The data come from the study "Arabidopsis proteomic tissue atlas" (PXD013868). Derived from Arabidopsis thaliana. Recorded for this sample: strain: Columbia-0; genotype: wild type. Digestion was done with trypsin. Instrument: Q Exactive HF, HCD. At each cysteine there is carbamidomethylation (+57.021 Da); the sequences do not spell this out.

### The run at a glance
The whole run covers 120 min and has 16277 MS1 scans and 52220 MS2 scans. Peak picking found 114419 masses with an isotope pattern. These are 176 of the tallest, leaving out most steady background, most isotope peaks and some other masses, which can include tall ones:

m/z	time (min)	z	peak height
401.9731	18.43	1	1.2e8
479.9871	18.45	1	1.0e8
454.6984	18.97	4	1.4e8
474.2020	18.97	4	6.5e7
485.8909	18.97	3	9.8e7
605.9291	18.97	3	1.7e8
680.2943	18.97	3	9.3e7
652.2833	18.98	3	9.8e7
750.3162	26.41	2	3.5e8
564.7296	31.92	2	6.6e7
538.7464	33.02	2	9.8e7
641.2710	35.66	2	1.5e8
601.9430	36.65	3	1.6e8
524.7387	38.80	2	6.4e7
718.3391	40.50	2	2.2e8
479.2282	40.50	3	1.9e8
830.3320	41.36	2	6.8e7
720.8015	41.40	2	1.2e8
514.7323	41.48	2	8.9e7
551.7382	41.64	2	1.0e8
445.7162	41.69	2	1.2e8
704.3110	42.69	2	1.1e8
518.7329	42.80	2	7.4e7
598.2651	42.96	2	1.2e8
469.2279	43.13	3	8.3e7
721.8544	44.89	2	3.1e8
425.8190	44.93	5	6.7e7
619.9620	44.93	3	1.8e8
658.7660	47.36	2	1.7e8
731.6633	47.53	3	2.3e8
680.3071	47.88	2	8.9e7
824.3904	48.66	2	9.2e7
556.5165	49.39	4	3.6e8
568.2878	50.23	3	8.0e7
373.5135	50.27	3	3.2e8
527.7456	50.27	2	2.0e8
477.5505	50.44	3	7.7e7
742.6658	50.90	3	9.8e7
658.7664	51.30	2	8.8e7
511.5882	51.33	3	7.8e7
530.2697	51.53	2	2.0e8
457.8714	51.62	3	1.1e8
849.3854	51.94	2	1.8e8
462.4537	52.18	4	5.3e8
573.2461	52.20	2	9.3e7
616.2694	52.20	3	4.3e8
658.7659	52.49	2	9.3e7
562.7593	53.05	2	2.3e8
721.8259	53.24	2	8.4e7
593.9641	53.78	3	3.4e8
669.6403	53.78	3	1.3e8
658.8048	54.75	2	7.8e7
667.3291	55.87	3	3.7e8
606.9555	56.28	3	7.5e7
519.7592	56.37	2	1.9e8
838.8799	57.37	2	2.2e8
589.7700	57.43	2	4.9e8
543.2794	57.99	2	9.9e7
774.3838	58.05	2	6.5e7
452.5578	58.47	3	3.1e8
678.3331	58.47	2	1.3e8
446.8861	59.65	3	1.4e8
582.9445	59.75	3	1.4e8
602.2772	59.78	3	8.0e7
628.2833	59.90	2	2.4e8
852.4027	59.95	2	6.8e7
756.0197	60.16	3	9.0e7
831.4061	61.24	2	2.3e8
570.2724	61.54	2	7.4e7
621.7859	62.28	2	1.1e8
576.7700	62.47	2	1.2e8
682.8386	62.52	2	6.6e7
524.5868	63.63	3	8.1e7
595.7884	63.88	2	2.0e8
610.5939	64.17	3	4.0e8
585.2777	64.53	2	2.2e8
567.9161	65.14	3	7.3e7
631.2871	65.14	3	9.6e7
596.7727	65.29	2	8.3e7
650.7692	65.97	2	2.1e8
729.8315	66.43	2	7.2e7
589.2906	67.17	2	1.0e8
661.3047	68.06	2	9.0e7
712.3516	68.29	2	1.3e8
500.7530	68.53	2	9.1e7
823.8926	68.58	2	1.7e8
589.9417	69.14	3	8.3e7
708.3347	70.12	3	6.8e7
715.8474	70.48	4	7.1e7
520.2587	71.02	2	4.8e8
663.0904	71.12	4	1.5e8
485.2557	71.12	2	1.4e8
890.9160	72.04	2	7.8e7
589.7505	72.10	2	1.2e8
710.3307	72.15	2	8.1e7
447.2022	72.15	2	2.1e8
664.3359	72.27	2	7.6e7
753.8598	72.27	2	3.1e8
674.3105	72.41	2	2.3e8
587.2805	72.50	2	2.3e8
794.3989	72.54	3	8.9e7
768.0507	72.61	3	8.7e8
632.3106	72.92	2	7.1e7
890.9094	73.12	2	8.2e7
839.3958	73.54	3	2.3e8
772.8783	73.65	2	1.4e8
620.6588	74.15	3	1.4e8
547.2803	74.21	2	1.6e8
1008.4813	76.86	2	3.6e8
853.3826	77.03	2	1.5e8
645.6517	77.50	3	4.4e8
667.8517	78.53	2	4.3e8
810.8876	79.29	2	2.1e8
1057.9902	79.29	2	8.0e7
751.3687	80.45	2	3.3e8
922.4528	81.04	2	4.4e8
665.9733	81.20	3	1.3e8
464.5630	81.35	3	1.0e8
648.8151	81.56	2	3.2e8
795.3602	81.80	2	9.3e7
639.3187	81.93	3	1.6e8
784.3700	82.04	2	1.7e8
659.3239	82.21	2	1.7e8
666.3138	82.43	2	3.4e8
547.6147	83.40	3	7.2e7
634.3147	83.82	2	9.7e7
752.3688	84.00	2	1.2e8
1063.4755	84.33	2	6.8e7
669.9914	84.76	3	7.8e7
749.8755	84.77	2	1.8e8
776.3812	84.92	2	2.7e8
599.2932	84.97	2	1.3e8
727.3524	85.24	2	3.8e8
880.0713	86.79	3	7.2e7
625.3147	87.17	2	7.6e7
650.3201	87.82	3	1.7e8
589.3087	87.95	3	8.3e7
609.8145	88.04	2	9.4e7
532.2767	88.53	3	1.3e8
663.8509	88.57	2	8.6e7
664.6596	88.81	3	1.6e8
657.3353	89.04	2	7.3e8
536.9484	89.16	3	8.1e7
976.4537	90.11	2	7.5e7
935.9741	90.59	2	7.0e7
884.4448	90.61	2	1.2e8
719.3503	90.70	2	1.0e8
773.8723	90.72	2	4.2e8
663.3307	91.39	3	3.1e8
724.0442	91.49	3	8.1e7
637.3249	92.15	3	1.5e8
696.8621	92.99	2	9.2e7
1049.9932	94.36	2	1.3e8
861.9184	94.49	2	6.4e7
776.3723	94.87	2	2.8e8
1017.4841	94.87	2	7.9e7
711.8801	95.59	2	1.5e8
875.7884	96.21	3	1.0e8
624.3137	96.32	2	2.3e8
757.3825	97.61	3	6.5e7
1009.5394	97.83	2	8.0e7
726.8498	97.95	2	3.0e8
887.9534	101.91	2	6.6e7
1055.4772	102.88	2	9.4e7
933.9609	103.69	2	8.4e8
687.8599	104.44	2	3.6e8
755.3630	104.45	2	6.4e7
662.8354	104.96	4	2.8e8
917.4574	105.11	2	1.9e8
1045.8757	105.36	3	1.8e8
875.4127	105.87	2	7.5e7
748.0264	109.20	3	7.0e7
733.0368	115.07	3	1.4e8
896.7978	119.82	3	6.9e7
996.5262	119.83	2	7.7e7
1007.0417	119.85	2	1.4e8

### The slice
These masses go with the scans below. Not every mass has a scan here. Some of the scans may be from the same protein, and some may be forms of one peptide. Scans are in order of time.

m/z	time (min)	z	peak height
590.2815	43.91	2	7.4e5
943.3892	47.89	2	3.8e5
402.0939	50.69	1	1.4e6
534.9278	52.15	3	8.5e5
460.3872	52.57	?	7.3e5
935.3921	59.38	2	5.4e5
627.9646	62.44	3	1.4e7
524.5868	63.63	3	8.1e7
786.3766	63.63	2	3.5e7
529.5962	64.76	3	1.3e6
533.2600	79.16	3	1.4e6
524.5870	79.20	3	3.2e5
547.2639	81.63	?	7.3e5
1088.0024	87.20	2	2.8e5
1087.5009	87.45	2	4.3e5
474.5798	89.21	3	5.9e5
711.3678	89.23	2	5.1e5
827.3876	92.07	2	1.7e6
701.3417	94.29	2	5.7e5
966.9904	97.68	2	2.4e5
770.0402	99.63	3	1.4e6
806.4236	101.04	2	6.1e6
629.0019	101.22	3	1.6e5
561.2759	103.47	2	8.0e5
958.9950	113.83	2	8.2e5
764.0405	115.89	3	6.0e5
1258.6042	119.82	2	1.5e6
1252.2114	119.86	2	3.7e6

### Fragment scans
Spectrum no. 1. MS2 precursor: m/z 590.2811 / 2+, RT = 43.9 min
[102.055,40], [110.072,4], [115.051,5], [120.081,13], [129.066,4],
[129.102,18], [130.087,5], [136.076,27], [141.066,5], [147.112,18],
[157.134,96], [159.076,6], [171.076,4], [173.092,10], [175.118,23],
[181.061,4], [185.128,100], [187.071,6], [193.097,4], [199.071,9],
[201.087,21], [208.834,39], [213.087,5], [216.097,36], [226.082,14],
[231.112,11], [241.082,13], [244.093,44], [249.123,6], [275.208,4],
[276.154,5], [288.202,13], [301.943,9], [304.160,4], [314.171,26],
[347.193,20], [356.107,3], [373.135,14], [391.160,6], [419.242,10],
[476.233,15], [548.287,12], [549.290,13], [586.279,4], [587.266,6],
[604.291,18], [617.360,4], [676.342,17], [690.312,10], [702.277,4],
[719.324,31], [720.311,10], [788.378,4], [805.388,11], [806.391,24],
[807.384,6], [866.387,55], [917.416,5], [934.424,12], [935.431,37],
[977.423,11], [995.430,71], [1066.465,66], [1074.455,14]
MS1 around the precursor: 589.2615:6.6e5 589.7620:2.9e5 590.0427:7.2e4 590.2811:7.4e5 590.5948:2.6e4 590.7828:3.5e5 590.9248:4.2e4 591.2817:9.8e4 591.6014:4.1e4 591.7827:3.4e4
Leading candidate: IAEFDQEAEK
Probability: 99%
Fragment annotation: 102.055 [imm E]; 120.081 [imm F]; 129.102 [y1-18]; 130.087 [y1-17]; 147.112 [y1]; 157.134 [a2]; 173.092 [internal-AE-28]; 185.128 [b2]; 201.087 [internal-AE]; 276.154 [y2]; 314.171 [b3]; 347.193 [y3]; 391.160 [internal-FDQ]; 476.233 [y4]; 586.279 [y5-18]; 587.266 [y5-17]; 604.291 [y5]; 719.324 [y6]; 866.387 [y7]; 977.423 [y8-18]; 995.430 [y8]; 1066.465 [y9]
Probably co-isolated: NEEEQEMLR (2+), giving 175.118 [y1]; 244.093 [b2]; 288.202 [y2]; 373.135 [b3]; 419.242 [y3]; 548.287 [y4]; 676.342 [y5]; 805.388 [y6]; 934.424 [y7]

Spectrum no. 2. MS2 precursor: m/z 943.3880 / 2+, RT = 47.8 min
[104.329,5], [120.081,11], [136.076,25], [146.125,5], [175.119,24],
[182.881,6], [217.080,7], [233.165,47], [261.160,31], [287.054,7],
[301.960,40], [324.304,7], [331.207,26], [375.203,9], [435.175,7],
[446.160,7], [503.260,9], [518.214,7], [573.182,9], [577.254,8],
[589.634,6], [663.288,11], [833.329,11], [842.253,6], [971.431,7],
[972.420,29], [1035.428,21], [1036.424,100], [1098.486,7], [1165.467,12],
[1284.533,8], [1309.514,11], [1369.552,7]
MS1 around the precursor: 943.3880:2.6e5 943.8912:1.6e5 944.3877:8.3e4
Leading candidate: IFNSDGSEPEM(ox)CGN(deam)GVR
Probability: 98%
Fragment annotation: 120.081 [imm F]; 175.119 [y1]; 217.080 [internal-SE]; 233.165 [a2]; 261.160 [b2]; 331.207 [y3]; 375.203 [b3]; 503.260 [y5]; 577.254 [b5]; 663.288 [y6]; 833.329 [b8-17]; 972.420 [y9-64]; 1036.424 [y9]; 1165.467 [y10]; 1309.514 [y12]

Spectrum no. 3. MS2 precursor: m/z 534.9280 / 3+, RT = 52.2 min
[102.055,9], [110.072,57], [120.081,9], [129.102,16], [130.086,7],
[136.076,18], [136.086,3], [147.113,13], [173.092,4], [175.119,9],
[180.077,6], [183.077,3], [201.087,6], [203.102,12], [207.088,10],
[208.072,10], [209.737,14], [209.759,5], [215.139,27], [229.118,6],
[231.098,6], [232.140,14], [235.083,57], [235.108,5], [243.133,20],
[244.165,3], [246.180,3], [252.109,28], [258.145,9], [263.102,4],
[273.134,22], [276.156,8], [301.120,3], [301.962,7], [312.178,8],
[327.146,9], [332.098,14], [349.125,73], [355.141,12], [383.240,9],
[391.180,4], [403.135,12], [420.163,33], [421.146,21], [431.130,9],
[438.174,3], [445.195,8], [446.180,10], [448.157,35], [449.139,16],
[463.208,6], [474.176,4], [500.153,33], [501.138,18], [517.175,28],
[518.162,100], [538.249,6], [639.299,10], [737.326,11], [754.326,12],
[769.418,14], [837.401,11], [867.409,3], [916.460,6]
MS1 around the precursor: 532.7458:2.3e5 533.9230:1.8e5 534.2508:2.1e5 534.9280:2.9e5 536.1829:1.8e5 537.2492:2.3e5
Leading candidate: IESDLEM(ox)GDTIHVK
Probability: 99%
Fragment annotation: 102.055 [imm E]; 110.072 [imm H]; 129.102 [y1-18]; 130.086 [y1-17]; 147.113 [y1]; 215.139 [a2]; 243.133 [b2]; 246.180 [y2]; 383.240 [y3]; 445.195 [b4]; 769.418 [y7]; 916.460 [y8]

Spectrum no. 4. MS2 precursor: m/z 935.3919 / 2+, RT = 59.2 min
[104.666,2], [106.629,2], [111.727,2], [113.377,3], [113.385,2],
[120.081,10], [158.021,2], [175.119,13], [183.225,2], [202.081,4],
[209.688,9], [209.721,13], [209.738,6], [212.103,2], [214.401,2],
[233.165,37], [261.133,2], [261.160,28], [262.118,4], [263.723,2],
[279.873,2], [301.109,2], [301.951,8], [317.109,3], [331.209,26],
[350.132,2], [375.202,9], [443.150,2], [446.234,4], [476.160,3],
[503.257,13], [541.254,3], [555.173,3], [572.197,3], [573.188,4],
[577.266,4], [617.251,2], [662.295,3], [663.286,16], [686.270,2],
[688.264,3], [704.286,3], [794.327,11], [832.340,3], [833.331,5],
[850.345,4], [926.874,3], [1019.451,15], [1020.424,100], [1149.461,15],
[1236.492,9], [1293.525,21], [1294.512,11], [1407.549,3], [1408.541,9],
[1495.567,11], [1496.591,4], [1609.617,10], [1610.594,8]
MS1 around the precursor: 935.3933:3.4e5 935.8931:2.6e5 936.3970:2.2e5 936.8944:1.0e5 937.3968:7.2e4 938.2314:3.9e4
Relative to scan 2, this peptide measures about 15.99 Da lighter. Shared peaks include that scan's b2, b3, b5, y1, y3, y5 and y6. Moved by the same mass: scan 2's y9 to 1020.424, y10 to 1149.461, y12 to 1293.525.
Leading candidate: IFNSDGSEPEMCGN(deam)GVR
Probability: 99%
Fragment annotation: 120.081 [imm F]; 175.119 [y1]; 202.081 [internal-NS]; 233.165 [a2]; 261.160 [b2]; 262.118 [internal-FN]; 317.109 [internal-NSD]; 331.209 [y3]; 375.202 [b3]; 446.234 [y4]; 503.257 [y5]; 577.266 [b5]; 617.251 [b6-17]; 663.286 [y6]; 704.286 [b7-17]; 794.327 [y7]; 832.340 [b8-18]; 833.331 [b8-17]; 850.345 [b8]; 926.874 [parent-17^2+]; 1020.424 [y9]; 1149.461 [y10]; 1236.492 [y11]; 1293.525 [y12]; 1408.541 [y13]; 1495.567 [y14]; 1609.617 [y15]

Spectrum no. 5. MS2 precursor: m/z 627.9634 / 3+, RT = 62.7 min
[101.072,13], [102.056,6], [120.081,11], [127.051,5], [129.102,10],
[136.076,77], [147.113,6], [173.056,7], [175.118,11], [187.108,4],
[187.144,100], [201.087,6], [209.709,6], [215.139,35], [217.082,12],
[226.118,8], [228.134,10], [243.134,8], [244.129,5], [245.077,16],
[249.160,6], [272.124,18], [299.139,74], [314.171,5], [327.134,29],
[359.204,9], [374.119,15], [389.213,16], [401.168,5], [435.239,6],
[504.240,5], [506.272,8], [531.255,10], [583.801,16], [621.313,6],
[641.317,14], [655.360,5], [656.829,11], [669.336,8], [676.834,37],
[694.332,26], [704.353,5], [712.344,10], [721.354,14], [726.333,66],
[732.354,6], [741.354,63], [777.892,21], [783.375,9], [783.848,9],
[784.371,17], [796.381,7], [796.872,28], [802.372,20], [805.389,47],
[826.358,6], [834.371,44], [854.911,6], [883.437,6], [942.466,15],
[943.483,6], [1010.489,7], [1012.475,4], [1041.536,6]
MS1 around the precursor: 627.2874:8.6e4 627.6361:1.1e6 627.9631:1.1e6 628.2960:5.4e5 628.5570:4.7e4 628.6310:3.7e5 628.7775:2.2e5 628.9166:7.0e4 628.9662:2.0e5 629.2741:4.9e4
Leading candidate: GDVQEADRPEEGFYIR via the M+1 peak
Probability: 90%
Fragment annotation: 101.072 [imm Q]; 102.056 [imm E]; 120.081 [imm F]; 136.076 [imm Y]; 173.056 [b2]; 175.118 [y1]; 244.129 [a3]; 272.124 [b3]; 583.801 [y9^2+]; 641.317 [y10^2+]; 655.360 [y5]; 676.834 [y11^2+]; 732.354 [y12-18^2+]; 741.354 [y12^2+]; 796.381 [y13-18^2+]; 796.872 [y13-17^2+]; 805.389 [y13^2+]; 854.911 [y14^2+]; 1010.489 [y8]

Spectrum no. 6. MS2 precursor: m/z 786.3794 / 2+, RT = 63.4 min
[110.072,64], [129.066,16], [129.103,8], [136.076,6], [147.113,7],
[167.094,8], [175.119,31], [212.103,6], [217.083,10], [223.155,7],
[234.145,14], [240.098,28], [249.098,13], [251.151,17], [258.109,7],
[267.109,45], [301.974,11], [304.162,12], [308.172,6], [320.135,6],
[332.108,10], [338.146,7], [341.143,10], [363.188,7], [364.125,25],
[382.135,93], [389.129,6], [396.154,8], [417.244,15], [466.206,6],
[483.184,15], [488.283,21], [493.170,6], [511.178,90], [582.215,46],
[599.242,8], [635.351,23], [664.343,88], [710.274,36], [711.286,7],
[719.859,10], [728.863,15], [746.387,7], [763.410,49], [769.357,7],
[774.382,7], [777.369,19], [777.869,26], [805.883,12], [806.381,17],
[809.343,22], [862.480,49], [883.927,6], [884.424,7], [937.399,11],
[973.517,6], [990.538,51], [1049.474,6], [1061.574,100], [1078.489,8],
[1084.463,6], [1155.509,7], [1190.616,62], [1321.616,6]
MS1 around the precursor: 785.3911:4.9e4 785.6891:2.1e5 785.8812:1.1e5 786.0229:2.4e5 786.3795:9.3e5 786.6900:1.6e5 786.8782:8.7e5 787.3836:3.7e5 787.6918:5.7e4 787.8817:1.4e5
Leading candidate: DEHEAQVQFALER
Probability: 99%
Fragment annotation: 110.072 [imm H]; 175.119 [y1]; 217.083 [a2]; 249.098 [internal-EH-18]; 267.109 [internal-EH]; 304.162 [y2]; 320.135 [internal-HEA-18]; 338.146 [internal-HEA]; 364.125 [b3-18]; 382.135 [b3]; 396.154 [internal-EHE]; 417.244 [y3]; 466.206 [internal-HEAQ]; 483.184 [a4]; 488.283 [y4]; 493.170 [b4-18]; 511.178 [b4]; 582.215 [b5]; 635.351 [y5]; 664.343 [y11^2+]; 710.274 [b6]; 719.859 [y12-18^2+]; 728.863 [y12^2+]; 746.387 [y6-17]; 763.410 [y6]; 777.369 [parent-18^2+]; 777.869 [parent-17^2+]; 809.343 [b7]; 862.480 [y7]; 937.399 [b8]; 973.517 [y8-17]; 990.538 [y8]; 1061.574 [y9]; 1084.463 [b9]; 1155.509 [b10]; 1190.616 [y10]

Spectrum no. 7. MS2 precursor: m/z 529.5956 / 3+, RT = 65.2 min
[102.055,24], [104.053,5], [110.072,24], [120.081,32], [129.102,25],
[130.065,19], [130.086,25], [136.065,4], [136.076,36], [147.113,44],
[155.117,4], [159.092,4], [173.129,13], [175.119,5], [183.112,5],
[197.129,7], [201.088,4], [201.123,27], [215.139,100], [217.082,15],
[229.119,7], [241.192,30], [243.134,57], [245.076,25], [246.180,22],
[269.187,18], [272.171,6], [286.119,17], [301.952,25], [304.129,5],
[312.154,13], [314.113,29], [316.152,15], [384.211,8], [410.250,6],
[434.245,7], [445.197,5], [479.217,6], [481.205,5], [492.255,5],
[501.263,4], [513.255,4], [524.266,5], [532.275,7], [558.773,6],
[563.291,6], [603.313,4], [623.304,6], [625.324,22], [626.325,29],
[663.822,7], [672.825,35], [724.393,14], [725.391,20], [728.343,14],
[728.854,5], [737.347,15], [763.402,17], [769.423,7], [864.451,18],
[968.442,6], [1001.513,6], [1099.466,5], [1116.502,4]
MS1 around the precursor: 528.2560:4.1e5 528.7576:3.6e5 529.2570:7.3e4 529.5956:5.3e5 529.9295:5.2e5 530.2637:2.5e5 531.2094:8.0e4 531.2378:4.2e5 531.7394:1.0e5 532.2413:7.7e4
Against scan 3, the neutral mass is about 16.00 Da lighter. Recurring here: scan 3's b2, b4, y1, y2 and y7.
Leading candidate: IESDLEMGDTIHVK
Probability: 90%
Fragment annotation: 102.055 [imm E]; 104.053 [imm M]; 110.072 [imm H]; 129.102 [y1-18]; 130.086 [y1-17]; 147.113 [y1]; 215.139 [a2]; 243.134 [b2]; 246.180 [y2]; 312.154 [b3-18]; 316.152 [internal-SDL]; 445.197 [b4]; 563.291 [y10-17^2+]; 663.822 [y12-18^2+]; 672.825 [y12^2+]; 728.343 [y13-18^2+]; 737.347 [y13^2+]; 769.423 [y7]

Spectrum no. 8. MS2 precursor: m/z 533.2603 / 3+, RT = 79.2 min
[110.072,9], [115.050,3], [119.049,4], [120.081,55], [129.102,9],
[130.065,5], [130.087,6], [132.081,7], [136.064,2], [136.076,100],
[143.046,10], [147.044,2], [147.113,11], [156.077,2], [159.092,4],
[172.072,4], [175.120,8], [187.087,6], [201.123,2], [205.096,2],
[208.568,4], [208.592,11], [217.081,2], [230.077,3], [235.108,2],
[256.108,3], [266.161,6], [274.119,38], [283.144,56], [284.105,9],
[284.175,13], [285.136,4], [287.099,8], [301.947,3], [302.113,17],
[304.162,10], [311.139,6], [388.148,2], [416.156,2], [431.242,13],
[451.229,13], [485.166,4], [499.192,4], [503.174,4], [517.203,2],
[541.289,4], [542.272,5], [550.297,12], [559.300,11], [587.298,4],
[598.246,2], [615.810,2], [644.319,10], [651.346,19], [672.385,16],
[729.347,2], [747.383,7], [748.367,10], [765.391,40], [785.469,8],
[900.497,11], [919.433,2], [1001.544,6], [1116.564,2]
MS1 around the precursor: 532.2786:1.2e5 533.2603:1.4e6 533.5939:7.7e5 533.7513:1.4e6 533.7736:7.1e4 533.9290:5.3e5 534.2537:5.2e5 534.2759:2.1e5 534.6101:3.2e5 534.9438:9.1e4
Leading candidate: YFGGGDTDLLQFHK
Probability: 99%
Fragment annotation: 110.072 [imm H]; 115.050 [internal-GG]; 120.081 [imm F]; 129.102 [y1-18]; 130.087 [y1-17]; 136.076 [imm Y]; 147.113 [y1]; 172.072 [internal-GGG]; 205.096 [internal-FG]; 217.081 [internal-DT]; 230.077 [internal-GGD]; 266.161 [y2-18]; 283.144 [a2]; 284.175 [y2]; 285.136 [internal-FH]; 287.099 [internal-GGGD]; 311.139 [b2]; 431.242 [y3]; 541.289 [y4-18]; 542.272 [y4-17]; 559.300 [y4]; 587.298 [y10^2+]; 615.810 [y11^2+]; 644.319 [y12^2+]; 672.385 [y5]; 785.469 [y6]; 900.497 [y7]; 1001.544 [y8]; 1116.564 [y9]
Probably co-isolated: DWNTVFER (2+), giving 175.120 [y1]; 302.113 [b2]; 304.162 [y2]; 416.156 [b3]; 451.229 [y3]; 517.203 [b4]; 550.297 [y4]; 651.346 [y5]; 765.391 [y6]

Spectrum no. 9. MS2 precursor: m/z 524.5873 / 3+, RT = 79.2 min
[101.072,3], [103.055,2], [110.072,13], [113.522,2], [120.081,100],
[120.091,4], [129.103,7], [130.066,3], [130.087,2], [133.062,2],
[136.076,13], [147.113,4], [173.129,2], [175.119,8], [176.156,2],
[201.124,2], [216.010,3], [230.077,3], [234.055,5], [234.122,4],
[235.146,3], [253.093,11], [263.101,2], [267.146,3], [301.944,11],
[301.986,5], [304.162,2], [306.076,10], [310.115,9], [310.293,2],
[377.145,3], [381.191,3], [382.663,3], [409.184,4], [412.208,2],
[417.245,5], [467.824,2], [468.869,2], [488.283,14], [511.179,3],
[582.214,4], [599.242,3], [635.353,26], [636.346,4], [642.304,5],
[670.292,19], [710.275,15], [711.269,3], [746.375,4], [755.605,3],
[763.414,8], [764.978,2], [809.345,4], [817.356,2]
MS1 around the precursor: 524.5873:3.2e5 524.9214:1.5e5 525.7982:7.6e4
Same neutral mass as scan 6, at another charge, but 16 min later. Recurring here: scan 6's b6, b7, y1, y2, y3, y4, y5 and y6.
Leading candidate: DEHEAQVQFALER
Probability: 99%
Fragment annotation: 101.072 [imm Q]; 110.072 [imm H]; 120.081 [imm F]; 175.119 [y1]; 304.162 [y2]; 417.245 [y3]; 488.283 [y4]; 511.179 [b4]; 582.214 [b5]; 635.353 [y5]; 710.275 [b6]; 763.414 [y6]; 809.345 [b7]

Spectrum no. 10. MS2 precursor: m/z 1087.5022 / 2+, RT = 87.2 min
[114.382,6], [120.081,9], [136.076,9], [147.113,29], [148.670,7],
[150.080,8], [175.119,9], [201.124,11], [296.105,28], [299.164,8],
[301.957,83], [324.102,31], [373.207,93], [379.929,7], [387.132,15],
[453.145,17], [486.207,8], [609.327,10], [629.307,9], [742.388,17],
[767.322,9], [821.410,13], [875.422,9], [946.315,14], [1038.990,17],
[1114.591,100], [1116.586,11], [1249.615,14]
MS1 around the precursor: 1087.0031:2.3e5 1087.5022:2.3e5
Leading candidate: CYESYNELPAFQNALPEK via the M+1 peak
Probability: 90%
Fragment annotation: 120.081 [imm F]; 136.076 [imm Y]; 147.113 [y1]; 296.105 [a2]; 324.102 [b2]; 373.207 [y3]; 453.145 [b3]; 629.307 [internal-PAFQNA]; 1114.591 [y10]

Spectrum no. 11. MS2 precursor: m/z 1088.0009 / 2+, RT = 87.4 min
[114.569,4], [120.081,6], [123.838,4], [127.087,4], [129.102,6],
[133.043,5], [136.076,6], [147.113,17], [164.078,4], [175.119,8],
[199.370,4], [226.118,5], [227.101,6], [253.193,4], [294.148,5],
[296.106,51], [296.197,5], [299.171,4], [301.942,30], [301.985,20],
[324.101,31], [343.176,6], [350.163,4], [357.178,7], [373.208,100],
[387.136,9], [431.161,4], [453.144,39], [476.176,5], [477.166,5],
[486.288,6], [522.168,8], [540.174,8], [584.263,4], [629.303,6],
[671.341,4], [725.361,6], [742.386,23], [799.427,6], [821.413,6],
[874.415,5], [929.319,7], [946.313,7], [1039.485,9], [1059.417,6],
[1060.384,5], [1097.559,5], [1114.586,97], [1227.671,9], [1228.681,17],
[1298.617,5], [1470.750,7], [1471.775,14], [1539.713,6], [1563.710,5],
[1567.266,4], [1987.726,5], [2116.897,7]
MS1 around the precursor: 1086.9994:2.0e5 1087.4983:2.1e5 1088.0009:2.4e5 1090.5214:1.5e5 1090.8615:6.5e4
Leading candidate: CYESYNELPAFQNALPEK via the M+2 peak
Probability: 99%
Fragment annotation: 120.081 [imm F]; 129.102 [y1-18]; 133.043 [a1]; 136.076 [imm Y]; 147.113 [y1]; 227.101 [internal-PE]; 296.106 [a2]; 299.171 [internal-NAL]; 324.101 [b2]; 357.178 [internal-NEL]; 373.208 [y3]; 453.144 [b3]; 486.288 [y4]; 522.168 [b4-18]; 540.174 [b4]; 629.303 [internal-PAFQNA]; 799.427 [y7]; 946.313 [b7]; 1059.417 [b8]; 1097.559 [y10-17]; 1114.586 [y10]; 1227.671 [y11]; 1228.681 [y11 isotope]; 1470.750 [y13]

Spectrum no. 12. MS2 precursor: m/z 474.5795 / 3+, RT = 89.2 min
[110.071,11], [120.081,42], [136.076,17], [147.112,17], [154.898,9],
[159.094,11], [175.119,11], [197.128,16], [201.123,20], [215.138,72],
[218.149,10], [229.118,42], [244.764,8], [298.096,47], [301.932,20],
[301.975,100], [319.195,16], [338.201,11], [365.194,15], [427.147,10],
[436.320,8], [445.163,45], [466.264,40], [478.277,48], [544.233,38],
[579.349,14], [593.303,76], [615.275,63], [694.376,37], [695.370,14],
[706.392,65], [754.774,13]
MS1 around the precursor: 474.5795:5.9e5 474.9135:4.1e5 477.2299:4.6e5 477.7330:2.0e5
Leading candidate: CHFVAIDIFTAK
Probability: 99%
Fragment annotation: 110.071 [imm H]; 120.081 [imm F]; 147.112 [y1]; 201.123 [y2-17]; 218.149 [y2]; 229.118 [internal-ID]; 298.096 [b2]; 319.195 [y3]; 445.163 [b3]; 466.264 [y4]; 544.233 [b4]; 579.349 [y5]; 615.275 [b5]; 694.376 [y6]

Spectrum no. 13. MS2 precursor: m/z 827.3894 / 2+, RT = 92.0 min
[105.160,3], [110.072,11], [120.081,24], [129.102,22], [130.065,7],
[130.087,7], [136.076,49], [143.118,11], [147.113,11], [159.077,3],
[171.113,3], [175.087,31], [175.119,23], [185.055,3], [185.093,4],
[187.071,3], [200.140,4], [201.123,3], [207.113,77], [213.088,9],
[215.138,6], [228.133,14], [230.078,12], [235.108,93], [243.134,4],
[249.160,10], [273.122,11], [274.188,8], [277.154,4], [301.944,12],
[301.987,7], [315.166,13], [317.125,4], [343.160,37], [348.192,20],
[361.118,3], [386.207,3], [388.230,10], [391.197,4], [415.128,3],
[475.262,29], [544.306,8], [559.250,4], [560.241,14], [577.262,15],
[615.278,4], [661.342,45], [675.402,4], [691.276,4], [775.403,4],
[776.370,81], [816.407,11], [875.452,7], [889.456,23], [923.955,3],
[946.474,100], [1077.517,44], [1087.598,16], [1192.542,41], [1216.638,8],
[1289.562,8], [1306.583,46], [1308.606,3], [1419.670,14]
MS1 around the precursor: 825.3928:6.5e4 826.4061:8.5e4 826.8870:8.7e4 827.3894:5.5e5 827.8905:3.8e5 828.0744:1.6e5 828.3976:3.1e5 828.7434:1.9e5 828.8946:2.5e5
Leading candidate: AYLNDMGIDWSNVR
Probability: 99%
Fragment annotation: 136.076 [imm Y]; 143.118 [internal-GI-28]; 171.113 [internal-GI]; 175.119 [y1]; 200.140 [internal-LN-28]; 207.113 [a2]; 228.133 [internal-LN]; 230.078 [internal-ND]; 235.108 [b2]; 249.160 [internal-YL-28]; 274.188 [y2]; 277.154 [internal-YL]; 343.160 [internal-LND]; 348.192 [b3]; 361.118 [internal-NDM]; 388.230 [y3]; 391.197 [internal-YLN]; 475.262 [y4]; 559.250 [b5-18]; 560.241 [b5-17]; 577.262 [b5]; 661.342 [y5]; 691.276 [b6-17]; 776.370 [y6]; 889.456 [y7]; 946.474 [y8]; 1077.517 [y9]; 1192.542 [y10]; 1289.562 [y11-17]; 1306.583 [y11]; 1419.670 [y12]

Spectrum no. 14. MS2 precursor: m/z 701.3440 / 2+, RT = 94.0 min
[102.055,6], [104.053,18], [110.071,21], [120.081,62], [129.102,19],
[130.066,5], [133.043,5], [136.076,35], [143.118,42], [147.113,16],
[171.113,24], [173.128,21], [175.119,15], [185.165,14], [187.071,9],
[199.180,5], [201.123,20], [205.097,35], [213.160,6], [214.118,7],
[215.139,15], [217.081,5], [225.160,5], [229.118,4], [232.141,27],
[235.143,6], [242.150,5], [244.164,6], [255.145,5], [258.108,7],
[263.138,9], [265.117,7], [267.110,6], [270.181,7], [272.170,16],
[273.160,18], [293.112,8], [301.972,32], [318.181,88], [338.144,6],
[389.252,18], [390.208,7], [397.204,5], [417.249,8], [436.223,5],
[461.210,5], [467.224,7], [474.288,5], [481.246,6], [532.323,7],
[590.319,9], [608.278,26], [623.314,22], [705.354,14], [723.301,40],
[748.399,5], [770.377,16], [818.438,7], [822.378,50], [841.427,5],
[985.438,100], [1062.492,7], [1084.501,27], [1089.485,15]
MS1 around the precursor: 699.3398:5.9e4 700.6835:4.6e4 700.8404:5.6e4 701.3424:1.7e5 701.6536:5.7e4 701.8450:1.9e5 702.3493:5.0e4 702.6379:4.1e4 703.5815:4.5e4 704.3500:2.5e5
Leading candidate: FGLVYVDFNDGR
Probability: 99%
Fragment annotation: 120.081 [imm F]; 136.076 [imm Y]; 143.118 [internal-GL-28]; 171.113 [internal-GL]; 175.119 [y1]; 185.165 [internal-LV-28]; 205.097 [b2]; 213.160 [internal-LV]; 232.141 [y2]; 235.143 [internal-VY-28]; 263.138 [internal-VY]; 270.181 [internal-GLV]; 318.181 [b3]; 389.252 [a4]; 417.249 [b4]; 461.210 [y4]; 608.278 [y5]; 723.301 [y6]; 822.378 [y7]; 985.438 [y8]; 1084.501 [y9]

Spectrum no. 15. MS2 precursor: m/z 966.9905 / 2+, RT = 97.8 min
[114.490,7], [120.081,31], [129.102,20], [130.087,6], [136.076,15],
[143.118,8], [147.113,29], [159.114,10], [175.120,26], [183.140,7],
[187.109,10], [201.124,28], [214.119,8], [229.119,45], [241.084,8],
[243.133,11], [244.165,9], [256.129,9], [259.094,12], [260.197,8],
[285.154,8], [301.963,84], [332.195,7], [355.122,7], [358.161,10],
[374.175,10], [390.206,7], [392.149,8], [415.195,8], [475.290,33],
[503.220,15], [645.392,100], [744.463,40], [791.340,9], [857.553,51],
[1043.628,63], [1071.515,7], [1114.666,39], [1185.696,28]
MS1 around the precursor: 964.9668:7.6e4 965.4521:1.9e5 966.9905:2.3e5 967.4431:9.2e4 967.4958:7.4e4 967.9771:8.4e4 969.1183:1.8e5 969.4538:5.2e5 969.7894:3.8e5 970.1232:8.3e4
Leading candidate: VEEENM(ox)AAWLVGINTLK
Probability: 99%
Fragment annotation: 129.102 [y1-18]; 130.087 [y1-17]; 147.113 [y1]; 201.124 [a2]; 229.119 [b2]; 241.084 [internal-EE-18]; 259.094 [internal-EE]; 260.197 [y2]; 285.154 [internal-GIN]; 358.161 [b3]; 475.290 [y4]; 645.392 [y6]; 744.463 [y7]; 857.553 [y8]; 1043.628 [y9]; 1114.666 [y10]; 1185.696 [y11]

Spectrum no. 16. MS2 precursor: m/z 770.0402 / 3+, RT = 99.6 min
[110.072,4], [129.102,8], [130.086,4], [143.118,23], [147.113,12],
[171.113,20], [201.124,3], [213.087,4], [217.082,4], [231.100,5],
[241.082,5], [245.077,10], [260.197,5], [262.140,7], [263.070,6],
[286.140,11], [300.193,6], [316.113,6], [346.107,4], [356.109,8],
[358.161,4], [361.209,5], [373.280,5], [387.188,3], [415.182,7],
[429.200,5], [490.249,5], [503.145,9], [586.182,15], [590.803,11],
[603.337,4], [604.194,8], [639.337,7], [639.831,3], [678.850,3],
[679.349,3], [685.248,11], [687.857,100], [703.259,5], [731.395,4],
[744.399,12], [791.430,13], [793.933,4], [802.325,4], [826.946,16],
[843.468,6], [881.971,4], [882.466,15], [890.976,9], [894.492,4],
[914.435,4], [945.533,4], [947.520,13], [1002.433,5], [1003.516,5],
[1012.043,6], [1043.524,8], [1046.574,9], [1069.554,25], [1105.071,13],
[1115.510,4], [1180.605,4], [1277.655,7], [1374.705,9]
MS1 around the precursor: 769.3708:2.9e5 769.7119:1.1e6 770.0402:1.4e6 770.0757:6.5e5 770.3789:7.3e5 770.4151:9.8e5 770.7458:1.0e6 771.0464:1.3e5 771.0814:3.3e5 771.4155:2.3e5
Leading candidate: TKFEATLPDIM(ox)ESFNDLYR via the M+2 peak
Probability: 55%
Also possible: GDQDDPFALESSTAGLDDTLIK (10%); another sequence or form (35%)
Fragment annotation (top candidate): 791.430 [b7]; 914.435 [y7]; 1003.516 [b9]

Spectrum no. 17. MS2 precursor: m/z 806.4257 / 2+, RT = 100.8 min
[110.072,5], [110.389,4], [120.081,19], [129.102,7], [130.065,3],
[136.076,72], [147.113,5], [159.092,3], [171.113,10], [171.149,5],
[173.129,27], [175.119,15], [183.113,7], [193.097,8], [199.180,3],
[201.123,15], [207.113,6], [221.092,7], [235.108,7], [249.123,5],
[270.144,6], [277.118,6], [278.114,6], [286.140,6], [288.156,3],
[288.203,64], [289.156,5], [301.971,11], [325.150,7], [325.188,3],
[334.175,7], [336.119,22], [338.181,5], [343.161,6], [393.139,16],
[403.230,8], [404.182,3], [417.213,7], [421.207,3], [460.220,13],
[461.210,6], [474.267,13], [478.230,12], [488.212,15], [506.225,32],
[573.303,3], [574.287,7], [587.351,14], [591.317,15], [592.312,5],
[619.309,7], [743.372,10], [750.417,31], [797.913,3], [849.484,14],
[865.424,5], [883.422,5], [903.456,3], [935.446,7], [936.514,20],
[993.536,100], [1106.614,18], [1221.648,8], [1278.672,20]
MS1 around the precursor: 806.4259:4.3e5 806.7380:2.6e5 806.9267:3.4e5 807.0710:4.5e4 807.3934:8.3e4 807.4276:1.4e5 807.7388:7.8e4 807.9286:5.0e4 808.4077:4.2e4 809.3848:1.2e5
Leading candidate: LGYGDIGSVYLADLR
Probability: 99%
Fragment annotation: 136.076 [imm Y]; 171.113 [b2]; 175.119 [y1]; 193.097 [internal-GY-28]; 221.092 [internal-GY]; 278.114 [internal-GYG]; 286.140 [internal-GDI]; 288.203 [y2]; 334.175 [b3]; 336.119 [internal-YGD]; 343.161 [internal-GDIG]; 393.139 [internal-GYGD]; 403.230 [y3]; 474.267 [y4]; 478.230 [a5]; 488.212 [b5-18]; 506.225 [b5]; 587.351 [y5]; 591.317 [a6]; 619.309 [b6]; 750.417 [y6]; 797.913 [parent-17^2+]; 849.484 [y7]; 936.514 [y8]; 993.536 [y9]; 1106.614 [y10]; 1221.648 [y11]; 1278.672 [y12]

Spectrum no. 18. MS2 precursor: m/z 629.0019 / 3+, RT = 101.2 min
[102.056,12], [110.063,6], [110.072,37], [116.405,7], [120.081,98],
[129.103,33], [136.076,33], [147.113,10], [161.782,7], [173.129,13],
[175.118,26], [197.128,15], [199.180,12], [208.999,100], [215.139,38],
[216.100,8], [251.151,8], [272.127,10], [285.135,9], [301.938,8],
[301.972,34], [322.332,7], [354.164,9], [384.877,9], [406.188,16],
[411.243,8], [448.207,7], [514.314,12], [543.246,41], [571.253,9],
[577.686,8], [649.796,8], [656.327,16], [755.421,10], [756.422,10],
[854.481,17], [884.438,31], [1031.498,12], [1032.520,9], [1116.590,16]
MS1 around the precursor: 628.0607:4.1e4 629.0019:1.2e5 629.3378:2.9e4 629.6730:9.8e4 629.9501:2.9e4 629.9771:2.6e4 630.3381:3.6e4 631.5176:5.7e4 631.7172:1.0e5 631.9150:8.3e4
Leading candidate: RLPFPGSVFDLIHCAR
Probability: 99%
Fragment annotation: 110.072 [imm H]; 120.081 [imm F]; 175.118 [y1]; 251.151 [internal-IH]; 272.127 [y4^2+]; 406.188 [y3]; 514.314 [b4]; 543.246 [y4]; 656.327 [y5]; 755.421 [b7]; 854.481 [b8]; 884.438 [y7]; 1031.498 [y8]; 1116.590 [b10]

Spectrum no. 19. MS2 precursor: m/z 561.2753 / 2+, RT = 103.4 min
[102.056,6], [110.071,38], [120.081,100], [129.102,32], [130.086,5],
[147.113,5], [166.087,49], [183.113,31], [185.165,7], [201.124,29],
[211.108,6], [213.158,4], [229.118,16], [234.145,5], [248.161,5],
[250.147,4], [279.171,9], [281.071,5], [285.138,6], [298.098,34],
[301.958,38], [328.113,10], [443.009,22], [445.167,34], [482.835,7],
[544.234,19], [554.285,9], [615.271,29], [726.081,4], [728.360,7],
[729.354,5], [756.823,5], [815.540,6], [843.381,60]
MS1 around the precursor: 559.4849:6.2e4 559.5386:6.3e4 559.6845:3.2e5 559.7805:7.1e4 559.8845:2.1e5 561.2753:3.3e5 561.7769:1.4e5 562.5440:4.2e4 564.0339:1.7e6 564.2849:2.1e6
Against scan 12, the neutral mass is about 300.18 Da lighter. Recurring here: that scan's b2, b3, b4 and b5. Moved by the same mass: that scan's y4 to 166.087 (y1 here), y5 to 279.171 (y2 here).
Leading candidate: CHFVAIDIF
Probability: 99%
Fragment annotation: 110.071 [imm H]; 120.081 [imm F]; 166.087 [y1]; 201.124 [internal-ID-28]; 229.118 [internal-ID]; 279.171 [y2]; 298.098 [b2]; 445.167 [b3]; 544.234 [b4]; 615.271 [b5]; 728.360 [b6]; 843.381 [b7]

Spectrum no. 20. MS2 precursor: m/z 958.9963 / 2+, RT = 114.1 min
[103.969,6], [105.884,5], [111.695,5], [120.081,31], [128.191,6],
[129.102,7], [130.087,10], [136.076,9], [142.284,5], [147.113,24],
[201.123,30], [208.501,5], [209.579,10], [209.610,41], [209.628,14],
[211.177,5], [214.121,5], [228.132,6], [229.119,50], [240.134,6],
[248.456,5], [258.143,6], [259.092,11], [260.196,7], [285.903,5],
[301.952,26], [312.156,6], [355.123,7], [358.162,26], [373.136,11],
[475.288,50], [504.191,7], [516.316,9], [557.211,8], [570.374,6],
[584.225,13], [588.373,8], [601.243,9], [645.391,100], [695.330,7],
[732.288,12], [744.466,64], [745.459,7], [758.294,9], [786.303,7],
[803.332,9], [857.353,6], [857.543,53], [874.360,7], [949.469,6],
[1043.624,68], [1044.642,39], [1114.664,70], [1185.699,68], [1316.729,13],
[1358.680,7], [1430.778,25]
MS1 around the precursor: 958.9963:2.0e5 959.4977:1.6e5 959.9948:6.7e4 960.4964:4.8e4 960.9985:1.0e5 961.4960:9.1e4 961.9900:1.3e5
Compared with scan 15, this peptide measures about 15.99 Da lighter. Shared peaks include scan 15's y2, y4, y6, y7, y8, y9, y10 and y11.
Leading candidate: VEEENMAAWLVGINTLK
Probability: 99%
Fragment annotation: 129.102 [y1-18]; 130.087 [y1-17]; 147.113 [y1]; 201.123 [a2]; 228.132 [internal-IN]; 229.119 [b2]; 259.092 [internal-EE]; 260.196 [y2]; 355.123 [internal-EEN-18]; 358.162 [b3]; 373.136 [internal-EEN]; 475.288 [y4]; 584.225 [b5-17]; 588.373 [y5]; 601.243 [b5]; 645.391 [y6]; 732.288 [b6]; 744.466 [y7]; 786.303 [b7-17]; 803.332 [b7]; 857.543 [y8]; 874.360 [b8]; 1043.624 [y9]; 1114.664 [y10]; 1185.699 [y11]; 1316.729 [y12]; 1430.778 [y13]

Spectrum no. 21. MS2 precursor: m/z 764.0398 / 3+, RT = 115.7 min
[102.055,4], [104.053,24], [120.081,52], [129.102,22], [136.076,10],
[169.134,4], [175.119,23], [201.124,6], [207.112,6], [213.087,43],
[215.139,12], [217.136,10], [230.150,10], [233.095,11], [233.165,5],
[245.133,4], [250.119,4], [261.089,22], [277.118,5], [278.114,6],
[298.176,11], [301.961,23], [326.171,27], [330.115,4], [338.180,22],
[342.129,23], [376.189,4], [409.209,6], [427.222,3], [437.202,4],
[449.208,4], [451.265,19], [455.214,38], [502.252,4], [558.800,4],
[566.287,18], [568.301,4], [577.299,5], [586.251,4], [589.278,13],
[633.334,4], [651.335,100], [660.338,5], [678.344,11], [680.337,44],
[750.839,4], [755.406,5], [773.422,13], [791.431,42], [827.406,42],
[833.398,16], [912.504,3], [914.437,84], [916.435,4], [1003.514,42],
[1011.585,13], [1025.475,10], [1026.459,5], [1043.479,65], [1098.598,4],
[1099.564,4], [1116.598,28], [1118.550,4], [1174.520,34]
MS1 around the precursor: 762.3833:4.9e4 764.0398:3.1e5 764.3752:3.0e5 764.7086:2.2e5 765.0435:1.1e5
Leading candidate: TKFEATLPDIMESFNDLYR
Probability: 99%
Fragment annotation: 102.055 [imm E]; 104.053 [imm M]; 120.081 [imm F]; 136.076 [imm Y]; 175.119 [y1]; 213.087 [internal-PD]; 215.139 [internal-TL]; 217.136 [internal-IM-28]; 230.150 [b2]; 233.095 [internal-ME-28]; 245.133 [internal-IM]; 261.089 [internal-ME]; 277.118 [internal-FE]; 326.171 [internal-LPD]; 338.180 [y2]; 427.222 [internal-TLPD]; 449.208 [y7-17^2+]; 451.265 [y3]; 502.252 [b9^2+]; 558.800 [b10^2+]; 566.287 [y4]; 577.299 [b5]; 586.251 [internal-PDIME]; 660.338 [b6-18]; 678.344 [b6]; 680.337 [y5]; 773.422 [b7-18]; 791.431 [b7]; 827.406 [y6]; 914.437 [y7]; 1003.514 [b9]; 1025.475 [y8-18]; 1026.459 [y8-17]; 1043.479 [y8]; 1099.564 [b10-17]; 1116.598 [b10]; 1174.520 [y9]

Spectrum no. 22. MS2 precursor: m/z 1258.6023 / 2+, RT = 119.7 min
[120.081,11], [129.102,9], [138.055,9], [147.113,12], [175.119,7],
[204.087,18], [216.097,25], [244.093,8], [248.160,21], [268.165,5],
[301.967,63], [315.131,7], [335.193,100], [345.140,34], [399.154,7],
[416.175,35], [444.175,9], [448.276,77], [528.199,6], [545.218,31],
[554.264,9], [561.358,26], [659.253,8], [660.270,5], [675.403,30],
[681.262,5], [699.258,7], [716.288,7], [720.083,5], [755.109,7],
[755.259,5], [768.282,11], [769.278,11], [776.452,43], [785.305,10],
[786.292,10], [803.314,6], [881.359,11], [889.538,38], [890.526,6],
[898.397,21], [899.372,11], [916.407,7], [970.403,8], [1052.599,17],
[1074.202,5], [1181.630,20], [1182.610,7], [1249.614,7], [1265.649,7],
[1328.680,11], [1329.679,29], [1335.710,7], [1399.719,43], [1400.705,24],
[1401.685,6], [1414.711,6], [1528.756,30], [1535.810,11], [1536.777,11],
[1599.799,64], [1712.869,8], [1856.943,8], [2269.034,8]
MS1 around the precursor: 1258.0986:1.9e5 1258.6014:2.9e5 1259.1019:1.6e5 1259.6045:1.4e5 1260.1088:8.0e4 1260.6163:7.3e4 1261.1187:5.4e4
Leading candidate: unknown

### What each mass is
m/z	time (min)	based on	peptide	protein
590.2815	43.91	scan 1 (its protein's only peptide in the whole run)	IAEFDQEAEK	MED22A (rests on one peptide)
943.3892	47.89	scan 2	IFNSDGSEPEM(ox)CGN(deam)GVR	DAPF
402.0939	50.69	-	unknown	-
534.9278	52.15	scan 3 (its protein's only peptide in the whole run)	IESDLEM(ox)GDTIHVK	ALIS3 (rests on one peptide)
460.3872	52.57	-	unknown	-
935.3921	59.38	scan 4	IFNSDGSEPEMCGN(deam)GVR	DAPF
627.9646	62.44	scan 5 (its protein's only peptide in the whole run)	GDVQEADRPEEGFYIR via the M+1 peak	At2g21590 (rests on one peptide)
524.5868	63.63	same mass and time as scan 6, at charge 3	DEHEAQVQFALER	At2g34300 (or a close relative)
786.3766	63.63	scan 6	DEHEAQVQFALER	At2g34300 (or a close relative)
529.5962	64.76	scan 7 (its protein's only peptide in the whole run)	IESDLEMGDTIHVK	ALIS3 (rests on one peptide)
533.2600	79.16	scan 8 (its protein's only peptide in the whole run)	YFGGGDTDLLQFHK	FPF1 (rests on one peptide)
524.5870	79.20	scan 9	DEHEAQVQFALER	At2g34300 (or a close relative)
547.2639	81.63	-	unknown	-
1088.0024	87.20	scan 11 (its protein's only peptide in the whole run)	CYESYNELPAFQNALPEK via the M+2 peak	GSTZ1 (rests on one peptide)
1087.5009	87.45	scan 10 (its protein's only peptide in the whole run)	CYESYNELPAFQNALPEK via the M+1 peak	GSTZ1 (rests on one peptide)
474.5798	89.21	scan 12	CHFVAIDIFTAK	ELF5A-2
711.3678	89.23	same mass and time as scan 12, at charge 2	CHFVAIDIFTAK	ELF5A-2
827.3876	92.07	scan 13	AYLNDMGIDWSNVR	At2g34300
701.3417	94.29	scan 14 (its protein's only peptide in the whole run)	FGLVYVDFNDGR	BGLU13 (rests on one peptide)
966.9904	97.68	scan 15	VEEENM(ox)AAWLVGINTLK	SDH
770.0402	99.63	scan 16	TKFEATLPDIM(ox)ESFNDLYR via the M+2 peak (uncertain)	RRC1, if the peptide is right
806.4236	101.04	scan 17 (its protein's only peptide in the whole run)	LGYGDIGSVYLADLR	AGC1-5 (rests on one peptide)
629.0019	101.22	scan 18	RLPFPGSVFDLIHCAR	At2g34300 (or a close relative)
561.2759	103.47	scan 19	CHFVAIDIF	ELF5A-2 (or a close relative)
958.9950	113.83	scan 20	VEEENMAAWLVGINTLK	SDH
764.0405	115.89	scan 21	TKFEATLPDIMESFNDLYR	RRC1
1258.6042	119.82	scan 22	unknown	-
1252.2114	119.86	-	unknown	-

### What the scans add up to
- Scans 6, 9, 13 and 18: 3 peptides of Probable methyltransferase PMT25 (At2g34300, Q0WT31). These scans cover residues 396-408, 421-436 and 606-619 of its 770 residues. 2 of the peptides could also come from a close relative.
- Scans 12 and 19: 2 peptides of Eukaryotic translation initiation factor 5A-2 (ELF5A-2, Q93VP3). These scans cover residues 57-68 of its 159 residues. 1 of the peptides could also come from a close relative.